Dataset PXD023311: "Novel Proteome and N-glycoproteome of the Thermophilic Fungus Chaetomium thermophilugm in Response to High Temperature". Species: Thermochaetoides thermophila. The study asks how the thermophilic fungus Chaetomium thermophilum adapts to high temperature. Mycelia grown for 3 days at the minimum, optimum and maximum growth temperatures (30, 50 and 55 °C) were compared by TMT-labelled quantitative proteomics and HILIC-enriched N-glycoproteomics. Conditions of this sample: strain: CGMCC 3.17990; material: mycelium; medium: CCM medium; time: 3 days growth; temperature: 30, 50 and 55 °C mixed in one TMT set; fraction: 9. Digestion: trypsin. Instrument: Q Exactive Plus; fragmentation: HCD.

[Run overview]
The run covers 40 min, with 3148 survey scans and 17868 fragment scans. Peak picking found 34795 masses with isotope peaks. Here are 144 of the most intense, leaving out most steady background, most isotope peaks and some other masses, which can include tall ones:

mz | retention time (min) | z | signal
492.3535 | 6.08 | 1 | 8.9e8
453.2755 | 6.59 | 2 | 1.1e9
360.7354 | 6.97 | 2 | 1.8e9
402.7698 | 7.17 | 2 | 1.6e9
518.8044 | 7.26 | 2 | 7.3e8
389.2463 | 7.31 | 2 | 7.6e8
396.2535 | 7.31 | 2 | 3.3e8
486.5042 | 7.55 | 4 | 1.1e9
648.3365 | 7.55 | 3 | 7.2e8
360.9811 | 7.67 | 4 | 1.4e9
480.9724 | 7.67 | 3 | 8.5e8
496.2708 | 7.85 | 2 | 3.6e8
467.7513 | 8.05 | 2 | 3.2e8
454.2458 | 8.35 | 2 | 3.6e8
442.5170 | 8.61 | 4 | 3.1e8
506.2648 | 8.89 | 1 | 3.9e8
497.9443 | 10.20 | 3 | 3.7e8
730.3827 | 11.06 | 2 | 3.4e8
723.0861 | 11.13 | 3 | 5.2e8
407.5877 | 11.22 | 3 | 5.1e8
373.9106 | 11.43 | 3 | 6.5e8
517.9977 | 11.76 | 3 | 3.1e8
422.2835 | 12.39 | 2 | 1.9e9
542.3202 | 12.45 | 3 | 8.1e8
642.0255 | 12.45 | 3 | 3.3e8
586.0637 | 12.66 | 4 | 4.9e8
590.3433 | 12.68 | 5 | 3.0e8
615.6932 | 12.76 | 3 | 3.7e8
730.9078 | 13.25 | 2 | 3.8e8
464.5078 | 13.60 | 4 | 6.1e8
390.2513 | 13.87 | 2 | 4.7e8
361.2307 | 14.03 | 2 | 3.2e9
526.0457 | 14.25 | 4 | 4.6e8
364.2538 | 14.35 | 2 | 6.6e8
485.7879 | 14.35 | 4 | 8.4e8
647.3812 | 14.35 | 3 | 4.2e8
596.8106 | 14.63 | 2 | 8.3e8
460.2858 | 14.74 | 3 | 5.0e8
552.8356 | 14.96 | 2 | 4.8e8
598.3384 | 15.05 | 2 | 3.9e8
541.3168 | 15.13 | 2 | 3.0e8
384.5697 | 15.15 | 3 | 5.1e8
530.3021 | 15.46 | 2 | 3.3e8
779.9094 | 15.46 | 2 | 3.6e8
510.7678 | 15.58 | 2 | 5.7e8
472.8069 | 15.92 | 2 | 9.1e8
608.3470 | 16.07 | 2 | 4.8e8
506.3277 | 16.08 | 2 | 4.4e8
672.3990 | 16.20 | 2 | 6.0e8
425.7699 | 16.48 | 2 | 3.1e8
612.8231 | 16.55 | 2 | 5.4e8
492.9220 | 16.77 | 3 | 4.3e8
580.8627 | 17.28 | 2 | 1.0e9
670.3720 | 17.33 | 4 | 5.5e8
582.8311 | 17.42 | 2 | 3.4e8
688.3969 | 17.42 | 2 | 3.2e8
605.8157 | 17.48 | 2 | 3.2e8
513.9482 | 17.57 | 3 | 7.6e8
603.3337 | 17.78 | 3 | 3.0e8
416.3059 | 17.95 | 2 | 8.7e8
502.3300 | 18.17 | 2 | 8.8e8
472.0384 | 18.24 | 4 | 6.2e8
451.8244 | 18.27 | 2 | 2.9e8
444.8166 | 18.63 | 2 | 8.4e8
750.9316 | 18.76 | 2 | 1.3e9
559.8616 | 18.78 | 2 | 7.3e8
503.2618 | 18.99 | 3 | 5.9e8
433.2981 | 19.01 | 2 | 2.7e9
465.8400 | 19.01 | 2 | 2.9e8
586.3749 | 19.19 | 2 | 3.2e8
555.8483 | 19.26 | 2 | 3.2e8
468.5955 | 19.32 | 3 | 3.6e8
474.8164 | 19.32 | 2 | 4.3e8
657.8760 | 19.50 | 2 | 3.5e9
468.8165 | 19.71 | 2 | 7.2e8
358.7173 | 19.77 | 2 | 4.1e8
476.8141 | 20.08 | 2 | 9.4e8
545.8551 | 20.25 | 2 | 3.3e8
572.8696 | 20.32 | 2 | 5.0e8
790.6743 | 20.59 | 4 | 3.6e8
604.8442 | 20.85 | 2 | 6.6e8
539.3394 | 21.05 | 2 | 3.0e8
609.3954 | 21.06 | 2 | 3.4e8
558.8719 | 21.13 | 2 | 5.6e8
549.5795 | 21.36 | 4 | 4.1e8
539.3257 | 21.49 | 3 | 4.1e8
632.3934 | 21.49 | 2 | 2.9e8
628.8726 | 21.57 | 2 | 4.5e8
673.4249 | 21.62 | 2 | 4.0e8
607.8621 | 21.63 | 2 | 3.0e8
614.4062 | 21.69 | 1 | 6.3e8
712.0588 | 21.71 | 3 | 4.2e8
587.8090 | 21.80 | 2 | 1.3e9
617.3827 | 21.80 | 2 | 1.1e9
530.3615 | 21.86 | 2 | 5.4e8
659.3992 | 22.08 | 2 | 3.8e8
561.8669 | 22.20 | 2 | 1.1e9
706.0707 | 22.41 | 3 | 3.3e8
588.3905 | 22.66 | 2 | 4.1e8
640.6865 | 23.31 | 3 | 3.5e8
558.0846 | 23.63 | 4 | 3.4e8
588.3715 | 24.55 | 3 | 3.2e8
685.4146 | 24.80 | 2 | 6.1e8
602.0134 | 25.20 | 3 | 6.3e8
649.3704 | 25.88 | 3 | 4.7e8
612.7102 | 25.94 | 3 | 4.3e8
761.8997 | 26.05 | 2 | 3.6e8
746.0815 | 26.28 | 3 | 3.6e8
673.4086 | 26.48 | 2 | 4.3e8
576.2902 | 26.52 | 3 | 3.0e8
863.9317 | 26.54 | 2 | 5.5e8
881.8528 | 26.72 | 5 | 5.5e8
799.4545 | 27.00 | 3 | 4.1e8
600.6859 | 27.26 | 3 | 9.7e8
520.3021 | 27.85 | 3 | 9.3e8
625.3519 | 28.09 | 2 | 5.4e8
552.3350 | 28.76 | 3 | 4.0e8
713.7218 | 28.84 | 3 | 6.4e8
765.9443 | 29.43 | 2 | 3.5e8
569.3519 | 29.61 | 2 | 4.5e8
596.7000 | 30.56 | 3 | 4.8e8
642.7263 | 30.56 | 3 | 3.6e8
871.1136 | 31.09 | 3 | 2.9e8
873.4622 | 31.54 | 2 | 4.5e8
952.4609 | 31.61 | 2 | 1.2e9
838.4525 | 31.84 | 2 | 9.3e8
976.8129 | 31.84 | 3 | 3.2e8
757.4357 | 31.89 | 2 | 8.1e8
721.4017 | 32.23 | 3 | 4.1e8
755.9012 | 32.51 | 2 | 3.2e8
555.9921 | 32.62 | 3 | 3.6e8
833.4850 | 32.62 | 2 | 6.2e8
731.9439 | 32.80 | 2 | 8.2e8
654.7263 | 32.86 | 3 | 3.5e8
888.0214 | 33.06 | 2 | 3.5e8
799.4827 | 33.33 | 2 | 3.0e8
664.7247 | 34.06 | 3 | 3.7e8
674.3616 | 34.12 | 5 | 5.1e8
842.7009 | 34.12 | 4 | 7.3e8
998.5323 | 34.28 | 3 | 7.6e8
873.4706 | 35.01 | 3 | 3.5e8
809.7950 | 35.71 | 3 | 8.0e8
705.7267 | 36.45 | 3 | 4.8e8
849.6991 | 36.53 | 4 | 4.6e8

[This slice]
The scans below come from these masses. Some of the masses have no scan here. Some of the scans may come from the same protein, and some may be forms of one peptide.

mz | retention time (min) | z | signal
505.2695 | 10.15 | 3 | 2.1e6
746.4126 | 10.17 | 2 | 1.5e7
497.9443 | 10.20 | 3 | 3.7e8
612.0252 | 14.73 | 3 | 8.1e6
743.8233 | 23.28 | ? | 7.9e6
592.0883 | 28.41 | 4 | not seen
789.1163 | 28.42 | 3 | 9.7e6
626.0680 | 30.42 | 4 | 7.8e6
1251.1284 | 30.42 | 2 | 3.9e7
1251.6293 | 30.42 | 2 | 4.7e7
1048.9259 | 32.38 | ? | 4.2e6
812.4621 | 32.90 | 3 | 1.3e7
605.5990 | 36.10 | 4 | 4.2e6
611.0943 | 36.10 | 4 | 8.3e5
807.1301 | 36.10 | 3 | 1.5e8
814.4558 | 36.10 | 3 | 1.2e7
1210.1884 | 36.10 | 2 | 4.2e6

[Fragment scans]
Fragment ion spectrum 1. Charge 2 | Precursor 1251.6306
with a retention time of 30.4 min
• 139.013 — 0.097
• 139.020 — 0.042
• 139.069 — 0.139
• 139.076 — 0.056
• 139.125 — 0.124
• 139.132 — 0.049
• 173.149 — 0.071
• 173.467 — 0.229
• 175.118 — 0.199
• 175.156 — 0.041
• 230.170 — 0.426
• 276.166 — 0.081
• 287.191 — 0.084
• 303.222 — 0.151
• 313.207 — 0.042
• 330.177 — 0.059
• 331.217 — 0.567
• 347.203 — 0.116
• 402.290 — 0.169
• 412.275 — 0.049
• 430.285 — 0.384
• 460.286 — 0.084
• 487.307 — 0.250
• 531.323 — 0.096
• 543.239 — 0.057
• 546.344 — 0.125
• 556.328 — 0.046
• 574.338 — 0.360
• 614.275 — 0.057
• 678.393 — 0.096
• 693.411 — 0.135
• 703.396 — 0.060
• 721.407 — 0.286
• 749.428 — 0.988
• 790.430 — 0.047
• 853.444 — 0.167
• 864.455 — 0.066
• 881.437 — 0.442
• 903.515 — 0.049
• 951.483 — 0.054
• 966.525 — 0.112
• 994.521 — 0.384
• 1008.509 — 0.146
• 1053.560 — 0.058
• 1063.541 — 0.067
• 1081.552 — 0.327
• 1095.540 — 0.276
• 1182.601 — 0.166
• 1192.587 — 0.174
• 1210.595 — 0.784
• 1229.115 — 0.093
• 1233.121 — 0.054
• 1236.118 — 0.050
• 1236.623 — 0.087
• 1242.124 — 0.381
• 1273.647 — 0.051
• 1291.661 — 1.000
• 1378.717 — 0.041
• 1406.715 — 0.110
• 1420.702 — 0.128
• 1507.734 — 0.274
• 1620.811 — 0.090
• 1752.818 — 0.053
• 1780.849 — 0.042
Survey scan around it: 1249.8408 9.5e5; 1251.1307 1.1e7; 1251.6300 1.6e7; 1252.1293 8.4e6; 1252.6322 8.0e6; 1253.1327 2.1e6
Best hit: [+229.1629]-TVGSFC[+57.0215]LSEPVSGSDAFALATR with an M+1 precursor
Certainty: 0.99
Fragment annotation: y13 at 1291.661 | y7 at 749.428 | b9 at 1210.595 | b1 at 331.217 | b6 at 881.437 | tag ion at 230.170 | b2 at 430.285 | b7 at 994.521 | precursor-H2O^2+ at 1242.124 | b4 at 574.338 | b8 at 1081.552 | b5 at 721.407 | y11 at 1095.540 | y15 at 1507.734 | b3 at 487.307 | y1 at 175.118 | b9-H2O at 1192.587 | a2 at 402.290 | a6 at 853.444 | a9 at 1182.601 | a1 at 303.222 | y10 at 1008.509 | a5 at 693.411 | y14 at 1420.702 | a4 at 546.344 | y3 at 347.203 | a7 at 966.525 | b11 at 1406.715 | y6 at 678.393 | y5 at 531.323 | y16 at 1620.811 | y4 at 460.286 | y2 at 276.166 | b8-H2O at 1063.541 | y8 at 864.455 | b5-H2O at 703.396 | y3-NH3 at 330.177 | a8 at 1053.560 | internal PVSGSD at 543.239 | y9 at 951.483 | b15 at 1752.818 | y13-H2O at 1273.647 | b2-H2O at 412.275 | b4-H2O at 556.328 | y17 at 1780.849 | a11 at 1378.717

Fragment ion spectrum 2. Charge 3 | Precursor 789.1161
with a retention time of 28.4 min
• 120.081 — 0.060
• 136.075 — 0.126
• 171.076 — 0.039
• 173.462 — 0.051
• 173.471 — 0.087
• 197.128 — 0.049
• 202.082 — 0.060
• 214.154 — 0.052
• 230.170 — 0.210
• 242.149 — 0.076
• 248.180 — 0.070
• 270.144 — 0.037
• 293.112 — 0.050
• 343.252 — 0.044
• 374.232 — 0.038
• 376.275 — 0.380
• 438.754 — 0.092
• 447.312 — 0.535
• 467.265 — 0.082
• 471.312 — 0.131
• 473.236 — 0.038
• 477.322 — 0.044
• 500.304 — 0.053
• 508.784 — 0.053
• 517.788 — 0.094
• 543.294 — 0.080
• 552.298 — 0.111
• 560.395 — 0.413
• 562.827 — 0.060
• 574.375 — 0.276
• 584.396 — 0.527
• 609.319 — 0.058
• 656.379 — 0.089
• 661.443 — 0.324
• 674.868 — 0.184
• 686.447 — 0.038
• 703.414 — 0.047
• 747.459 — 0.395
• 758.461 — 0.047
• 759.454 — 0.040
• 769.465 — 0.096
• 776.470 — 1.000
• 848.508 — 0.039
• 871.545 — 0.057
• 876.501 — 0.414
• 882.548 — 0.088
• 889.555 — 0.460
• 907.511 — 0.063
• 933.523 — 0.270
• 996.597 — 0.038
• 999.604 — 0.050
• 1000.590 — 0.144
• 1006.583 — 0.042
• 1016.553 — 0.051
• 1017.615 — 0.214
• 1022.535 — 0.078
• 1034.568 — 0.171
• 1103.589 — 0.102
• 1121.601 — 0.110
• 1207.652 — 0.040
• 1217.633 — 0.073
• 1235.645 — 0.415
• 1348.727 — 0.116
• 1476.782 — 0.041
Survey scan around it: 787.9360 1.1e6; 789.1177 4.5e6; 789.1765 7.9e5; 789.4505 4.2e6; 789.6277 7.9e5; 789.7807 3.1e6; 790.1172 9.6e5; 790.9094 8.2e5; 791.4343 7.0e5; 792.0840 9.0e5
Best hit: [+229.1629]-IGAIYEGTSNIQLN[+0.9840]TIAK[+229.1629]
Certainty: 0.99
Fragment annotation: y5 at 776.470 | y2 at 447.312 | b4 at 584.396 | y6 at 889.555 | b10 at 1235.645 | b6 at 876.501 | y3 at 560.395 | b5 at 747.459 | y1 at 376.275 | y4 at 661.443 | b7 at 933.523 | y7 at 1017.615 | tag ion at 230.170 | b8 at 1034.568 | y7-NH3 at 1000.590 | b3 at 471.312 | Imm-Y at 136.075 | b11 at 1348.727 | b9 at 1121.601 | b9-H2O at 1103.589 | internal IQ at 242.149 | b10-H2O at 1217.633 | internal SN at 202.082 | y6-H2O at 871.545 | y7-H2O^2+ at 500.304 | internal IQ-CO at 214.154 | b8-H2O at 1016.553 | internal YE at 293.112 | y7-H2O at 999.604 | y5-H2O at 758.461 | b1 at 343.252 | b12 at 1476.782 | a10 at 1207.652 | a6 at 848.508

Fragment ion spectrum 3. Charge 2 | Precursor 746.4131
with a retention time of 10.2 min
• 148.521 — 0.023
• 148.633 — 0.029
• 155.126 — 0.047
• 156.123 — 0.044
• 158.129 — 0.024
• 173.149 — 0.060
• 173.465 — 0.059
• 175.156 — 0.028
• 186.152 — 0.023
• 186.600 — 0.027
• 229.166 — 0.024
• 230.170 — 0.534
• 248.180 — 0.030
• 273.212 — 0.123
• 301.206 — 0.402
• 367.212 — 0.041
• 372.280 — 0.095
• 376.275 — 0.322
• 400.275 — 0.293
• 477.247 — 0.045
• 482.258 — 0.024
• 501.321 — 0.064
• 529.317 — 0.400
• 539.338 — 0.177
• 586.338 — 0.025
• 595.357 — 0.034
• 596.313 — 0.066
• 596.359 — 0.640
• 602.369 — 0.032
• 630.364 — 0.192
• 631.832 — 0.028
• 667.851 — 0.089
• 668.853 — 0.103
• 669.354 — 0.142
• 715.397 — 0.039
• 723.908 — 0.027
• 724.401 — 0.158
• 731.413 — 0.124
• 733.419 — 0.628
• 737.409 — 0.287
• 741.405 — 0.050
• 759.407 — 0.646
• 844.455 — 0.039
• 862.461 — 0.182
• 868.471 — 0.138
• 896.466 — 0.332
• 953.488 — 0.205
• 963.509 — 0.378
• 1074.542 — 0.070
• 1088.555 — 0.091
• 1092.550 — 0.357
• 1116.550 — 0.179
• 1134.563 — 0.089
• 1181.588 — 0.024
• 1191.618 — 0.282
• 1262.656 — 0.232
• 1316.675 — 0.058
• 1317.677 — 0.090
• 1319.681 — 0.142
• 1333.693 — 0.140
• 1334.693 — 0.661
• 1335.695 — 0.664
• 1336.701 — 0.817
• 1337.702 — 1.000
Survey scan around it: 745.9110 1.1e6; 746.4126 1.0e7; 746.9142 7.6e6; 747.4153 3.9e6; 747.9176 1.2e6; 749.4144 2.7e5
Best hit: [+229.1629]-AVETEHGYK[+229.1629]
Certainty: 0.99
Fragment annotation: b5 at 759.407 | y3 at 596.359 | y4 at 733.419 | tag ion at 230.170 | b1 at 301.206 | b3 at 529.317 | y6 at 963.509 | y7 at 1092.550 | b6 at 896.466 | y1 at 376.275 | b2 at 400.275 | precursor-H2O^2+ at 737.409 | y8 at 1191.618 | b7 at 953.488 | b4 at 630.364 | y5 at 862.461 | b8 at 1116.550 | y2 at 539.338 | a6 at 868.471 | a5 at 731.413 | a1 at 273.212 | a2 at 372.280 | a8 at 1088.555 | y7-H2O at 1074.542 | y8^2+ at 596.313 | a3 at 501.321 | b7^2+ at 477.247 | y4^2+ at 367.212 | y5-H2O at 844.455 | a4 at 602.369 | y6^2+ at 482.258

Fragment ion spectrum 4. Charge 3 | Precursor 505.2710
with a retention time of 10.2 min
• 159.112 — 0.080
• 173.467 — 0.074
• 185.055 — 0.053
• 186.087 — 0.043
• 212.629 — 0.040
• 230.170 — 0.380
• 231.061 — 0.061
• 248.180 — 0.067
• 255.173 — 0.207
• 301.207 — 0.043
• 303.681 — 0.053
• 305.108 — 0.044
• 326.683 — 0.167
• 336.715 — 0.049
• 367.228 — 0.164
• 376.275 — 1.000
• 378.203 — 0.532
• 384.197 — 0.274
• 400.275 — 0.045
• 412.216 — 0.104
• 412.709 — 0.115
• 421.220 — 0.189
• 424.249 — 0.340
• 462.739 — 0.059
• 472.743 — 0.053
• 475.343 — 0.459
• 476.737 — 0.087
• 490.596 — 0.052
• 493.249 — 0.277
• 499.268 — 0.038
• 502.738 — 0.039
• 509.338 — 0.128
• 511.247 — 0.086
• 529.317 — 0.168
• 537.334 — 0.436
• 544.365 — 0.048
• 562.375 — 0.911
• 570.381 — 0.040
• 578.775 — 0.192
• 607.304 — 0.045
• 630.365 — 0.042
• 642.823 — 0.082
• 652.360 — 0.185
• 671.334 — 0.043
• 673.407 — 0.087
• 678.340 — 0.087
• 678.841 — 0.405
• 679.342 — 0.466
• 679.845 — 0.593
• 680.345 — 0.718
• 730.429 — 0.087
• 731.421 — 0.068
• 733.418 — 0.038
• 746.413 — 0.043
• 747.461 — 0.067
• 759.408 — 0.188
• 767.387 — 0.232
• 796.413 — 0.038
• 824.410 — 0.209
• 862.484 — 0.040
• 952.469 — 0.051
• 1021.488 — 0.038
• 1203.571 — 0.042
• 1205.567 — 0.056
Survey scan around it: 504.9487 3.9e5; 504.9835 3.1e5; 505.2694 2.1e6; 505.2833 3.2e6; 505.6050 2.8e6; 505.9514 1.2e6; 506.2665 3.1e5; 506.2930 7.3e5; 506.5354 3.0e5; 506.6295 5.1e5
Compared with scan 3, this peptide measures about 21.98 Da heavier. The peaks in common include scan 3's b1, b2, b3, b4, y1 and y4. Moved by the same mass, divided by the ion's charge: that scan's y6^2+ to 493.249, y8^2+ to 607.304.
Best hit: [+229.1629]-AVETEHGYK[+229.1629] with a sodium ion in place of a proton (+21.982 Da) (unlocalised)
Certainty: 0.90
Fragment annotation: y1 at 376.275 | tag ion at 230.170 | y6^2+ at 493.249 | b3 at 529.317 | b2 at 400.275 | y8^2+ at 607.304 | b1 at 301.207 | b4 at 630.365 | y4 at 733.418 | precursor-H2O^3+ at 499.268

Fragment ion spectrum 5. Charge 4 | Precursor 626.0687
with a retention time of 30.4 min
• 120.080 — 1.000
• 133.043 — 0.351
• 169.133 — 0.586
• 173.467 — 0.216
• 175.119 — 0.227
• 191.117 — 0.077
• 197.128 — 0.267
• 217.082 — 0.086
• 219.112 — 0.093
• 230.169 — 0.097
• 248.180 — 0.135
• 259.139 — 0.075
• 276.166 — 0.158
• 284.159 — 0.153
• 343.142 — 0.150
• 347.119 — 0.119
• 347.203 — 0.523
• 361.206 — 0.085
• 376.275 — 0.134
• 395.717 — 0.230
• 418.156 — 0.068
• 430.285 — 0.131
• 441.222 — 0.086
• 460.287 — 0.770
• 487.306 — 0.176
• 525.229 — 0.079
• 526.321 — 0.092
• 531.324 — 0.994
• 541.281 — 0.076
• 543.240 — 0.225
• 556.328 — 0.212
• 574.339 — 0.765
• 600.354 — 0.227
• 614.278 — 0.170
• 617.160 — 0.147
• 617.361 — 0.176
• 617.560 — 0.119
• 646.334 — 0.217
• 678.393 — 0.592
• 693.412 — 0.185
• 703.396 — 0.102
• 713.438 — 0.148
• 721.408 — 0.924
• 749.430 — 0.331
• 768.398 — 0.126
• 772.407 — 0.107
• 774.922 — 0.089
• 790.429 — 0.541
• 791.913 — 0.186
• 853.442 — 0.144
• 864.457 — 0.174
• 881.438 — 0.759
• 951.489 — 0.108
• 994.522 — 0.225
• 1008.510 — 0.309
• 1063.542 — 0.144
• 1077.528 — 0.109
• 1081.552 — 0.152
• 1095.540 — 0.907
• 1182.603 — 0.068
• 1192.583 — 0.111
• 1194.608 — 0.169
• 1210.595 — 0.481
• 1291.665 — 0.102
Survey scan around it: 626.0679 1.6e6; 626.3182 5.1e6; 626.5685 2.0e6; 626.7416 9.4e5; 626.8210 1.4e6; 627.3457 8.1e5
Best hit: [+229.1629]-TVGSFC[+57.0215]LSEPVSGSDAFALATR
Certainty: 0.99
Fragment annotation: Imm-F at 120.080 | y5 at 531.324 | b5 at 721.408 | y11 at 1095.540 | y4 at 460.287 | b4 at 574.339 | b6 at 881.438 | y6 at 678.393 | internal PV-CO at 169.133 | y3 at 347.203 | b9 at 1210.595 | Imm-C(cam) at 133.043 | y7 at 749.430 | y10 at 1008.510 | internal PV at 197.128 | y1 at 175.119 | b7 at 994.522 | internal PVSGSD at 543.240 | y13^2+ at 646.334 | b4-H2O at 556.328 | a5 at 693.412 | b3 at 487.306 | y8 at 864.457 | y12 at 1194.608 | y2 at 276.166 | internal PVS at 284.159 | b8 at 1081.552 | a6 at 853.442 | b8-H2O at 1063.542 | b2 at 430.285 | internal SGSD at 347.119 | b9-H2O at 1192.583 | y11-H2O at 1077.528 | y9 at 951.489 | b5-H2O at 703.396 | y13 at 1291.665 | tag ion at 230.169 | internal AF at 219.112 | internal SE at 217.082 | internal AF-CO at 191.117 | y2-NH3 at 259.139 | a9 at 1182.603

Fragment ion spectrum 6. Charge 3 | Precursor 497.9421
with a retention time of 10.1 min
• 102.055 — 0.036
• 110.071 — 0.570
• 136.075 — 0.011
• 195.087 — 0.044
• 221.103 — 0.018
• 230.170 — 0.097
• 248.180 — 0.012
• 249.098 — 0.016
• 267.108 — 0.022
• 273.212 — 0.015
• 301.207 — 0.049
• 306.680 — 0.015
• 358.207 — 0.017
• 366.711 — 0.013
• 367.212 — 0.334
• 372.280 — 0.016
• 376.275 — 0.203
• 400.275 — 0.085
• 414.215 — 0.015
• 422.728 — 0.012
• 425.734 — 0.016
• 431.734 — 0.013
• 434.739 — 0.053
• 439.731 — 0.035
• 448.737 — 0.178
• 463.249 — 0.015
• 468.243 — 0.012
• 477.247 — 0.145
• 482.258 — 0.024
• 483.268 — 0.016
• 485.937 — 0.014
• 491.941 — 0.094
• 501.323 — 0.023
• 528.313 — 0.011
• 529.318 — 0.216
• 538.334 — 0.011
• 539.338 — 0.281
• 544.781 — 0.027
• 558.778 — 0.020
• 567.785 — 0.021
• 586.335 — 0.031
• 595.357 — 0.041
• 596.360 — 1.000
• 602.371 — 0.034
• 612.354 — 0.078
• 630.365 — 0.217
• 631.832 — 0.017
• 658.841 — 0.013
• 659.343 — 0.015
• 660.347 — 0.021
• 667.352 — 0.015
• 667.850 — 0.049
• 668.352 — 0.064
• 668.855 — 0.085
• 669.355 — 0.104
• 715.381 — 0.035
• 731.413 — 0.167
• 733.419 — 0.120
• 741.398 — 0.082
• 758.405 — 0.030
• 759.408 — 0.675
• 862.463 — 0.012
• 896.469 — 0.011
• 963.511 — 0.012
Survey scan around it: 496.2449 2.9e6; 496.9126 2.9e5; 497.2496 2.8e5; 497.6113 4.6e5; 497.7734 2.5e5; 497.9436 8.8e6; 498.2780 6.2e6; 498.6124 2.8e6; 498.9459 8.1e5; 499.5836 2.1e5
The same neutral mass as scan 3, in a different charge state and at about the same time. Recurring here: that scan's y1, y2, y3, y4, y4^2+, y5, y6 and y6^2+.
Best hit: [+229.1629]-AVETEHGYK[+229.1629]
Certainty: 0.99
Fragment annotation: y3 at 596.360 | b5 at 759.408 | Imm-H at 110.071 | y4^2+ at 367.212 | y2 at 539.338 | b4 at 630.365 | b3 at 529.318 | y1 at 376.275 | b6^2+ at 448.737 | a5 at 731.413 | b7^2+ at 477.247 | y4 at 733.419 | tag ion at 230.170 | precursor-H2O^3+ at 491.941 | b2 at 400.275 | b5-H2O at 741.398 | b4-H2O at 612.354 | b1 at 301.207 | internal HG at 195.087 | Imm-E at 102.055 | b6-H2O^2+ at 439.731 | a4 at 602.371 | y6^2+ at 482.258 | a3 at 501.323 | internal EH at 267.108 | b8^2+ at 558.778 | a2 at 372.280 | internal EH-H2O at 249.098 | a1 at 273.212 | y5^2+ at 431.734 | y5-H2O^2+ at 422.728 | b7-H2O^2+ at 468.243 | y6 at 963.511 | y5 at 862.463 | b6 at 896.469 | Imm-Y at 136.075

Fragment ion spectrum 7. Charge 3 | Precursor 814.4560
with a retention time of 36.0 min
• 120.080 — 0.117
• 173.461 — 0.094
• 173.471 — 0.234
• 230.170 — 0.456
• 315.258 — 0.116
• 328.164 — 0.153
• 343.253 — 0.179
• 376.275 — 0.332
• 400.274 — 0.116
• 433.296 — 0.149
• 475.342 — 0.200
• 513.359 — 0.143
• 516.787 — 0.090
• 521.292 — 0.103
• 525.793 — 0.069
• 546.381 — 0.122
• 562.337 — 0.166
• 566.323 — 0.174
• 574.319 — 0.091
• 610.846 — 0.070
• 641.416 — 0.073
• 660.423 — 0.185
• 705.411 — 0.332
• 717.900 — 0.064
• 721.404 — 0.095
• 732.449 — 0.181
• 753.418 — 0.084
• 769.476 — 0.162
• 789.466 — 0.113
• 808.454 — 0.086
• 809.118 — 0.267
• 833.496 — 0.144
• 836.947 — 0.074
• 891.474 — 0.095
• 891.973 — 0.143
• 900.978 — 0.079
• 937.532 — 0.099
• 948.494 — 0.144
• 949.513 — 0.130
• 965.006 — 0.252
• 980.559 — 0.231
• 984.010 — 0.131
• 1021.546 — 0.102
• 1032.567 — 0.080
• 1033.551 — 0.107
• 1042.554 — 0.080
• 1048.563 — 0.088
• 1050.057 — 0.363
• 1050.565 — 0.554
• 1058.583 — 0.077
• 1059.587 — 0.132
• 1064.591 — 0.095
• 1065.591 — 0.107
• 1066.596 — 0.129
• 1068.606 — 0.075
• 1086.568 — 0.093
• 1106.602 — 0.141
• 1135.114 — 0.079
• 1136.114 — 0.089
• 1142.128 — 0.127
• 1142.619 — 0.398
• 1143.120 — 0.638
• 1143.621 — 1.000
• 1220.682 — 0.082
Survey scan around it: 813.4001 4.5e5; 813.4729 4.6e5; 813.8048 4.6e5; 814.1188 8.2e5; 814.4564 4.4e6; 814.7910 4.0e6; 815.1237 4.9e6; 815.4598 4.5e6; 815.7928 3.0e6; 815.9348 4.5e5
Best hit: [+229.1629]-IGIGAQMTGLALGAFENAVK[+229.1629] with a sodium ion in place of a proton (+21.982 Da) (unlocalised)
Certainty: 0.90
Fragment annotation: y19^2+ iso1 at 1050.565 | tag ion at 230.170 | y19^2+ at 1050.057 | y1 at 376.275 | y17^2+ at 965.006 | y2 at 475.342 | y4 at 660.423 | b1 at 343.253 | b6 at 769.476 | b3 at 513.359 | y15-H2O^2+ at 891.973 | y3 at 546.381 | Imm-F at 120.080 | b2 at 400.274 | a1 at 315.258 | y18^2+ at 1021.546 | y8 at 1086.568 | precursor-H2O^3+ at 808.454 | y15^2+ at 900.978 | b9 at 1058.583 | y14^2+ at 836.947 | b5 at 641.416

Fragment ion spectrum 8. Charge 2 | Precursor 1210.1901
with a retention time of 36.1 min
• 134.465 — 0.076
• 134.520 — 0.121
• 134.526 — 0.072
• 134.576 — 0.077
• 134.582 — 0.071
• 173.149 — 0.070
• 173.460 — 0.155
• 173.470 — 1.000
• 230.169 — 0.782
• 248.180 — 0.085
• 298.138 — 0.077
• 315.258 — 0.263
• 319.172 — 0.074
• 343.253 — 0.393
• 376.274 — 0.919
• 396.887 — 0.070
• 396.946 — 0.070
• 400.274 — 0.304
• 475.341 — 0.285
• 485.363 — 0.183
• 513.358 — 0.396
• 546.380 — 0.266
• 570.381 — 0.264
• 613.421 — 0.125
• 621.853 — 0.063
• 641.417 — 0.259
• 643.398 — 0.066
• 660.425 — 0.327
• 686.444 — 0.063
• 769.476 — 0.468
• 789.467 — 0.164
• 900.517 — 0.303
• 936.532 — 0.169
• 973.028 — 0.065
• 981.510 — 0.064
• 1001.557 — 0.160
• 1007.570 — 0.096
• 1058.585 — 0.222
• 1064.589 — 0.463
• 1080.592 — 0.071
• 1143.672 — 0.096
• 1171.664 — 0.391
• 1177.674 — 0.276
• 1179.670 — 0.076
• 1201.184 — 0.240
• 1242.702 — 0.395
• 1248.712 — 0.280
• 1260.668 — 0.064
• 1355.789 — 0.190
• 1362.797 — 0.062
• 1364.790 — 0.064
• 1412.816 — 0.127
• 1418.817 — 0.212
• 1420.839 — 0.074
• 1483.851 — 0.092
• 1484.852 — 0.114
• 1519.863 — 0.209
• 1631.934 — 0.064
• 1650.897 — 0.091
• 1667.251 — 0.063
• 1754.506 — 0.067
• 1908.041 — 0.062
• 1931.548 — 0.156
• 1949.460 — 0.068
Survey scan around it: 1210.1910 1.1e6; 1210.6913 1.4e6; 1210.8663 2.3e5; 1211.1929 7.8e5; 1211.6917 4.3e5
Against scan 7, the neutral mass is about 21.98 Da lighter. The peaks in common include scan 7's b3, b5, b6, b9, y1, y2, y3 and y4. Shifted by that mass: that scan's y8 to 1064.589.
Best hit: [+229.1629]-IGIGAQMTGLALGAFENAVK[+229.1629]
Certainty: 0.99
Fragment annotation: y1 at 376.274 | tag ion at 230.169 | b6 at 769.476 | y8 at 1064.589 | b3 at 513.358 | b11 at 1242.702 | b1 at 343.253 | b10 at 1171.664 | y4 at 660.425 | b2 at 400.274 | b7 at 900.517 | y2 at 475.341 | y10 at 1248.712 | y9 at 1177.674 | y3 at 546.380 | b4 at 570.381 | a1 at 315.258 | b5 at 641.417 | precursor-H2O^2+ at 1201.184 | b9 at 1058.585 | y12 at 1418.817 | y13 at 1519.863 | b12 at 1355.789 | a3 at 485.363 | y6 at 936.532 | y5 at 789.467 | b8 at 1001.557 | b13 at 1412.816 | a5 at 613.421 | b14 iso1 at 1484.852 | a10 at 1143.672 | y7 at 1007.570 | b14 at 1483.851 | y14 at 1650.897 | y4-NH3 at 643.398

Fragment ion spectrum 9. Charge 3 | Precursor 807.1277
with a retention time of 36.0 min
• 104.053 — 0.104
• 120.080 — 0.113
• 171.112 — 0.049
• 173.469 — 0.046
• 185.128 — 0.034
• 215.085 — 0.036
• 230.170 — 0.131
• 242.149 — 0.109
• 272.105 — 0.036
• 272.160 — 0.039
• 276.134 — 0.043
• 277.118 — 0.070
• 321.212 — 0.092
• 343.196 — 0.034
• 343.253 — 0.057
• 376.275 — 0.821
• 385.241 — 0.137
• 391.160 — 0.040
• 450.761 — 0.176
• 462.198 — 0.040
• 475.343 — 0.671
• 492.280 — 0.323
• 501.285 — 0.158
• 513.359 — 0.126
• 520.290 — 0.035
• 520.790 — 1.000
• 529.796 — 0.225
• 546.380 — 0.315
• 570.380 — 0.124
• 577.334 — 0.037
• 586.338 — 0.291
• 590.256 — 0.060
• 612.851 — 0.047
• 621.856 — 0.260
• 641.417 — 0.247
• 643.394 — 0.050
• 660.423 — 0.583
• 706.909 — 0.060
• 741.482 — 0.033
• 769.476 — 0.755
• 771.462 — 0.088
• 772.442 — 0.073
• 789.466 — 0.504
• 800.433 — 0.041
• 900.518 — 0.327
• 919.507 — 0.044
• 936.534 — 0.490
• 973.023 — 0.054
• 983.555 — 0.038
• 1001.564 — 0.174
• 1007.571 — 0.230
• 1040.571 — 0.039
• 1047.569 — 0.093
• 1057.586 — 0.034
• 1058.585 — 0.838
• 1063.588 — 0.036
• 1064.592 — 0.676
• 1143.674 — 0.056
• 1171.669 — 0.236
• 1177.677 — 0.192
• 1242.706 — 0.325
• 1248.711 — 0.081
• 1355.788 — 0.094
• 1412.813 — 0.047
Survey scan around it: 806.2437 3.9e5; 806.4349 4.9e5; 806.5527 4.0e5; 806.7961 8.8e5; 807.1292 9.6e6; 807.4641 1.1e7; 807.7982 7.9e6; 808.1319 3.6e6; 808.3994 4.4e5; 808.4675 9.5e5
The same neutral mass as scan 8, in a different charge state and at about the same time. Recurring here: that scan's y3, y4, y5, y6, y7, y8, y9 and y10.
Best hit: [+229.1629]-IGIGAQMTGLALGAFENAVK[+229.1629]
Certainty: 0.99
Fragment annotation: b9 at 1058.585 | y1 at 376.275 | b6 at 769.476 | y8 at 1064.592 | y2 at 475.343 | y4 at 660.423 | y5 at 789.466 | y6 at 936.534 | b7 at 900.518 | b11 at 1242.706 | y3 at 546.380 | b5 at 641.417 | b10 at 1171.669 | y7 at 1007.571 | y9 at 1177.677 | b8 at 1001.564 | tag ion at 230.170 | b3 at 513.359 | b4 at 570.380 | Imm-F at 120.080 | internal IGA at 242.149 | Imm-M at 104.053 | b12 at 1355.788 | y8-NH3 at 1047.569 | y5-H2O at 771.462 | y10 at 1248.711 | y5-NH3 at 772.442 | internal FE at 277.118 | b1 at 343.253 | a10 at 1143.674 | y4-NH3 at 643.394 | internal GI at 171.112 | b13 at 1412.813 | y6-NH3 at 919.507 | internal GAF at 276.134 | internal AFEN at 462.198 | internal FEN at 391.160 | internal TGL at 272.160 | b9-H2O at 1040.571 | b8-H2O at 983.555 | internal LA at 185.128 | internal TGLA at 343.196 | a6 at 741.482

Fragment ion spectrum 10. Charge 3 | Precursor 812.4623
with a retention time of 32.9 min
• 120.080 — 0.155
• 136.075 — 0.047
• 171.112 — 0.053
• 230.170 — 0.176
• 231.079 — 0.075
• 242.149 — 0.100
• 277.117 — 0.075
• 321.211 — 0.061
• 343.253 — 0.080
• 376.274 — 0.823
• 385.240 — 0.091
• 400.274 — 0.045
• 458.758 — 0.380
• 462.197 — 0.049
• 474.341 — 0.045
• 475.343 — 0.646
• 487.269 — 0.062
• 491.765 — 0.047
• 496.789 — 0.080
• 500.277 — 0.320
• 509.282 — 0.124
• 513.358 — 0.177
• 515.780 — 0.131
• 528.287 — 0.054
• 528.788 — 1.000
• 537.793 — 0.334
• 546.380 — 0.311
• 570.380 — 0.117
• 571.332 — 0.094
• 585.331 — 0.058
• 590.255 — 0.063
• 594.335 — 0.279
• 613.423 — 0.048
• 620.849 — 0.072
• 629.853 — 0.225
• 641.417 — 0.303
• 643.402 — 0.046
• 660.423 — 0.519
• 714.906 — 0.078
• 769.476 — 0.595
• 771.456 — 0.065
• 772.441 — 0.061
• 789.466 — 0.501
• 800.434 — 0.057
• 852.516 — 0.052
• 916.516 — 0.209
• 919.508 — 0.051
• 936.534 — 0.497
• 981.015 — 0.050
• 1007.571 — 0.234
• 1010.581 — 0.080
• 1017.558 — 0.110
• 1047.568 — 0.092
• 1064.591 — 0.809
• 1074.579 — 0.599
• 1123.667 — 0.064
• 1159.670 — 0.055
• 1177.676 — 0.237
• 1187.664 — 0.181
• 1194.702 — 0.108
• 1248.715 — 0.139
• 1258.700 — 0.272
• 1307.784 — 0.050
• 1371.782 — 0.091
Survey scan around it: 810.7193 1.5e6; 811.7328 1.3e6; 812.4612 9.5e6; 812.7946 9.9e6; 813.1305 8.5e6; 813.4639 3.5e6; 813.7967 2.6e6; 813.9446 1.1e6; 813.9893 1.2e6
Against scan 8, this peptide measures about 16.00 Da heavier. Shared peaks include scan 8's y3, y4, y5, y6, y7, y8, y9 and y10. Moved by the same mass: that scan's b7 to 916.516, b8 to 1017.558, b9 to 1074.579, b10 to 1187.664, b11 to 1258.700.
Best hit: [+229.1629]-IGIGAQM[+15.9949]TGLALGAFENAVK[+229.1629]
Certainty: 0.99
Fragment annotation: y1 at 376.274 | y8 at 1064.591 | y2 at 475.343 | b9 at 1074.579 | b6 at 769.476 | y4 at 660.423 | y5 at 789.466 | y6 at 936.534 | y3 at 546.380 | b5 at 641.417 | b11 at 1258.700 | y9 at 1177.676 | y7 at 1007.571 | b7 at 916.516 | b10 at 1187.664 | b3 at 513.358 | tag ion at 230.170 | Imm-F at 120.080 | y10 at 1248.715 | b4 at 570.380 | b8 at 1017.558 | b11-CH4SO at 1194.702 | internal IGA at 242.149 | y8-NH3 at 1047.568 | b12 at 1371.782 | b1 at 343.253 | b9-CH4SO at 1010.581 | internal FE at 277.117 | y5-H2O at 771.456 | b10-CH4SO at 1123.667 | y5-NH3 at 772.441 | y9-H2O at 1159.670 | internal GI at 171.112 | b7-CH4SO at 852.516 | y6-NH3 at 919.508 | b12-CH4SO at 1307.784 | internal AFEN at 462.197 | a5 at 613.423 | y4-NH3 at 643.402 | b2 at 400.274

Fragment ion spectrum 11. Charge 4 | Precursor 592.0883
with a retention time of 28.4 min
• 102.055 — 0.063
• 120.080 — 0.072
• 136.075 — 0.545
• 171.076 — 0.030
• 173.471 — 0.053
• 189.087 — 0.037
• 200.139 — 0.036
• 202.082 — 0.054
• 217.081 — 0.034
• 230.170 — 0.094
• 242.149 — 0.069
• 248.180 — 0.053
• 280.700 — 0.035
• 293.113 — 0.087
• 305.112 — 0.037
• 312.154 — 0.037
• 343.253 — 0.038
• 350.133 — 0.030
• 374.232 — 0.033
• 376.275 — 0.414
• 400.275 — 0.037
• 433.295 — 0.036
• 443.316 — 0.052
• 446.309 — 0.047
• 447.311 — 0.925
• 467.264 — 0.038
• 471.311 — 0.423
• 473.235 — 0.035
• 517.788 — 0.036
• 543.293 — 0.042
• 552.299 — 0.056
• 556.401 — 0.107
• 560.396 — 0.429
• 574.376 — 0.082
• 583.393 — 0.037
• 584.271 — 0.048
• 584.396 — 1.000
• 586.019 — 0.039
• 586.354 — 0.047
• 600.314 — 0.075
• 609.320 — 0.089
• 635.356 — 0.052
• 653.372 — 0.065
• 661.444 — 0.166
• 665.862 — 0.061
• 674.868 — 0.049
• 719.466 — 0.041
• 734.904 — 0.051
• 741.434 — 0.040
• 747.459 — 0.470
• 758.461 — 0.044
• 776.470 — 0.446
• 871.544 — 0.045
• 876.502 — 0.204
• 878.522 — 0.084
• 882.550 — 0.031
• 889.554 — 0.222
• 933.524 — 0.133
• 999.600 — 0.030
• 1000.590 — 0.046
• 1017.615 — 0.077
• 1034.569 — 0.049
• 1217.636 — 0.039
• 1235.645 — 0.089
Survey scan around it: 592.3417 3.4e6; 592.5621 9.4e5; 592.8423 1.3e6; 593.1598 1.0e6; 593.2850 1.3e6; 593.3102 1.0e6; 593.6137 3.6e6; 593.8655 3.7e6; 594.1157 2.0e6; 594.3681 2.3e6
Same neutral mass as scan 2, at another charge and at about the same time. Shared peaks include that scan's b10, y1, y2, y3, y4, y5, y6 and y7.
Best hit: [+229.1629]-IGAIYEGTSNIQLN[+0.9840]TIAK[+229.1629]
Certainty: 0.99
Fragment annotation: b4 at 584.396 | y2 at 447.311 | Imm-Y at 136.075 | b5 at 747.459 | y5 at 776.470 | y3 at 560.396 | b3 at 471.311 | y1 at 376.275 | y6 at 889.554 | b6 at 876.502 | y4 at 661.444 | b7 at 933.524 | a4 at 556.401 | tag ion at 230.170 | b10 at 1235.645 | internal YE at 293.113 | y7 at 1017.615 | internal IQ at 242.149 | Imm-E at 102.055 | internal SN at 202.082 | a3 at 443.316 | b8 at 1034.569 | y7-NH3 at 1000.590 | y6-H2O at 871.544 | y5-H2O at 758.461 | a5 at 719.466 | b10-H2O at 1217.636 | b1 at 343.253 | internal TS at 189.087 | b2 at 400.275 | y3^2+ at 280.700 | internal N[+0.9840]T at 217.081 | y7-H2O at 999.600 | internal TS-H2O at 171.076 | internal YEG at 350.133

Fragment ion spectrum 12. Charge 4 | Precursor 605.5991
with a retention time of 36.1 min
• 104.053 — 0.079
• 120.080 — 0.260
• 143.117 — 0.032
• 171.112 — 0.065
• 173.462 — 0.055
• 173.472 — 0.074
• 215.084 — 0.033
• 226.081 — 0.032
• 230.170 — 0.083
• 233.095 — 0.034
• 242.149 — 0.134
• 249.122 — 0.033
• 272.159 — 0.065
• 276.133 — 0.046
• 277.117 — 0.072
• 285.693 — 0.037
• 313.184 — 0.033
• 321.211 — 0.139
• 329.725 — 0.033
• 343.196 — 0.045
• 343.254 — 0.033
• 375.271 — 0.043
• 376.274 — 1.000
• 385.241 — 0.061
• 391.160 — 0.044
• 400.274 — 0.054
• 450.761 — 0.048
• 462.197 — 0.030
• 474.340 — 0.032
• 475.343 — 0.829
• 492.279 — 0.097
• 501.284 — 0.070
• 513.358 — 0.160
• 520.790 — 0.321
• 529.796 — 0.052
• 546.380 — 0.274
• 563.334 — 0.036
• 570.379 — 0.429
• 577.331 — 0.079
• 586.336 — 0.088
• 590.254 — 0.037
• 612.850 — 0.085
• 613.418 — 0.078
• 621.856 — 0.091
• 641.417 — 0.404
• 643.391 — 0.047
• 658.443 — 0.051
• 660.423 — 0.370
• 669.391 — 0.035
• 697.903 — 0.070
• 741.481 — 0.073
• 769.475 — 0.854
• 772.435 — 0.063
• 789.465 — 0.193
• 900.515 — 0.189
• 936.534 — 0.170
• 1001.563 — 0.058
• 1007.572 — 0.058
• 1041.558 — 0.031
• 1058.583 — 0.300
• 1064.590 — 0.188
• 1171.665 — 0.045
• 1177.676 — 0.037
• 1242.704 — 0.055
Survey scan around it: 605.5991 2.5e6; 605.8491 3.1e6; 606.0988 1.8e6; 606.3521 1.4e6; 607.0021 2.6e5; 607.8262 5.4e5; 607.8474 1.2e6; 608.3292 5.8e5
The same neutral mass as scan 8, in a different charge state and at about the same time. Recurring here: scan 8's y2, y3, y4, y5, y6, y7, y8 and y9.
Best hit: [+229.1629]-IGIGAQMTGLALGAFENAVK[+229.1629]
Certainty: 0.99
Fragment annotation: y1 at 376.274 | b6 at 769.475 | y2 at 475.343 | b4 at 570.379 | b5 at 641.417 | y4 at 660.423 | b9 at 1058.583 | y3 at 546.380 | Imm-F at 120.080 | y5 at 789.465 | b7 at 900.515 | y8 at 1064.590 | y6 at 936.534 | b3 at 513.358 | internal IGA at 242.149 | tag ion at 230.170 | Imm-M at 104.053 | a5 at 613.418 | a6 at 741.481 | internal FE at 277.117 | internal TGL at 272.159 | internal GI at 171.112 | y5-NH3 at 772.435 | b8 at 1001.563 | y7 at 1007.572 | b11 at 1242.704 | b2 at 400.274 | y4-NH3 at 643.391 | internal GAF at 276.133 | internal TGLA at 343.196 | b10 at 1171.665 | internal FEN at 391.160 | y9 at 1177.676 | internal MT at 233.095 | internal FE-CO at 249.122 | internal MT-H2O at 215.084 | internal ALGA at 313.184 | b1 at 343.254 | internal GI-CO at 143.117 | b9-NH3 at 1041.558 | internal AFEN at 462.197

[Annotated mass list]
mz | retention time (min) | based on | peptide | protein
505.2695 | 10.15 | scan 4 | [+229.1629]-AVETEHGYK[+229.1629] + a sodium ion in place of a proton (+21.982 Da) (site open) | Short/branched chain specific acyl-CoA dehydrogenase, mitochondrial (G0S7P9)
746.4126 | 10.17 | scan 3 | [+229.1629]-AVETEHGYK[+229.1629] | Short/branched chain specific acyl-CoA dehydrogenase, mitochondrial (G0S7P9)
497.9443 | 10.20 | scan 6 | [+229.1629]-AVETEHGYK[+229.1629] | Short/branched chain specific acyl-CoA dehydrogenase, mitochondrial (G0S7P9)
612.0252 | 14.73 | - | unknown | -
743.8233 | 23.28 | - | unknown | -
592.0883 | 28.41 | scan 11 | [+229.1629]-IGAIYEGTSNIQLN[+0.9840]TIAK[+229.1629] | Short/branched chain specific acyl-CoA dehydrogenase, mitochondrial (G0S7P9)
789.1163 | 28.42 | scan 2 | [+229.1629]-IGAIYEGTSNIQLN[+0.9840]TIAK[+229.1629] | Short/branched chain specific acyl-CoA dehydrogenase, mitochondrial (G0S7P9)
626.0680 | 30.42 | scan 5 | [+229.1629]-TVGSFC[+57.0215]LSEPVSGSDAFALATR | Short/branched chain specific acyl-CoA dehydrogenase, mitochondrial (G0S7P9)
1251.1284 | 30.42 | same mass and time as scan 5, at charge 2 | [+229.1629]-TVGSFC[+57.0215]LSEPVSGSDAFALATR | Short/branched chain specific acyl-CoA dehydrogenase, mitochondrial (G0S7P9)
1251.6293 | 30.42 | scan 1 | [+229.1629]-TVGSFC[+57.0215]LSEPVSGSDAFALATR with an M+1 precursor | Short/branched chain specific acyl-CoA dehydrogenase, mitochondrial (G0S7P9)
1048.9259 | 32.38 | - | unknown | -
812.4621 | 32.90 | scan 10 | [+229.1629]-IGIGAQM[+15.9949]TGLALGAFENAVK[+229.1629] | Short/branched chain specific acyl-CoA dehydrogenase, mitochondrial (G0S7P9)
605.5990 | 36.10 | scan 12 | [+229.1629]-IGIGAQMTGLALGAFENAVK[+229.1629] | Short/branched chain specific acyl-CoA dehydrogenase, mitochondrial (G0S7P9)
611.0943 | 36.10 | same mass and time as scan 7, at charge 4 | [+229.1629]-IGIGAQMTGLALGAFENAVK[+229.1629] with a sodium ion in place of a proton (+21.982 Da) (unlocalised) | Short/branched chain specific acyl-CoA dehydrogenase, mitochondrial (G0S7P9)
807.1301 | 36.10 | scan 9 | [+229.1629]-IGIGAQMTGLALGAFENAVK[+229.1629] | Short/branched chain specific acyl-CoA dehydrogenase, mitochondrial (G0S7P9)
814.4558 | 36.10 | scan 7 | [+229.1629]-IGIGAQMTGLALGAFENAVK[+229.1629] and a sodium ion in place of a proton (+21.982 Da), position not fixed by the fragments | Short/branched chain specific acyl-CoA dehydrogenase, mitochondrial (G0S7P9)
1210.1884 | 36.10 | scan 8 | [+229.1629]-IGIGAQMTGLALGAFENAVK[+229.1629] | Short/branched chain specific acyl-CoA dehydrogenase, mitochondrial (G0S7P9)

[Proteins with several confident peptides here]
- Scans 1, 2, 3, 4, 5, 6, 7, 8, 9, 10, 11 and 12: 4 peptides of Short/branched chain specific acyl-CoA dehydrogenase, mitochondrial (CTHT_0037110, G0S7P9, Chaetomium thermophilum). These scans cover residues 171-201, 296-315 and 411-428 of its 436 residues.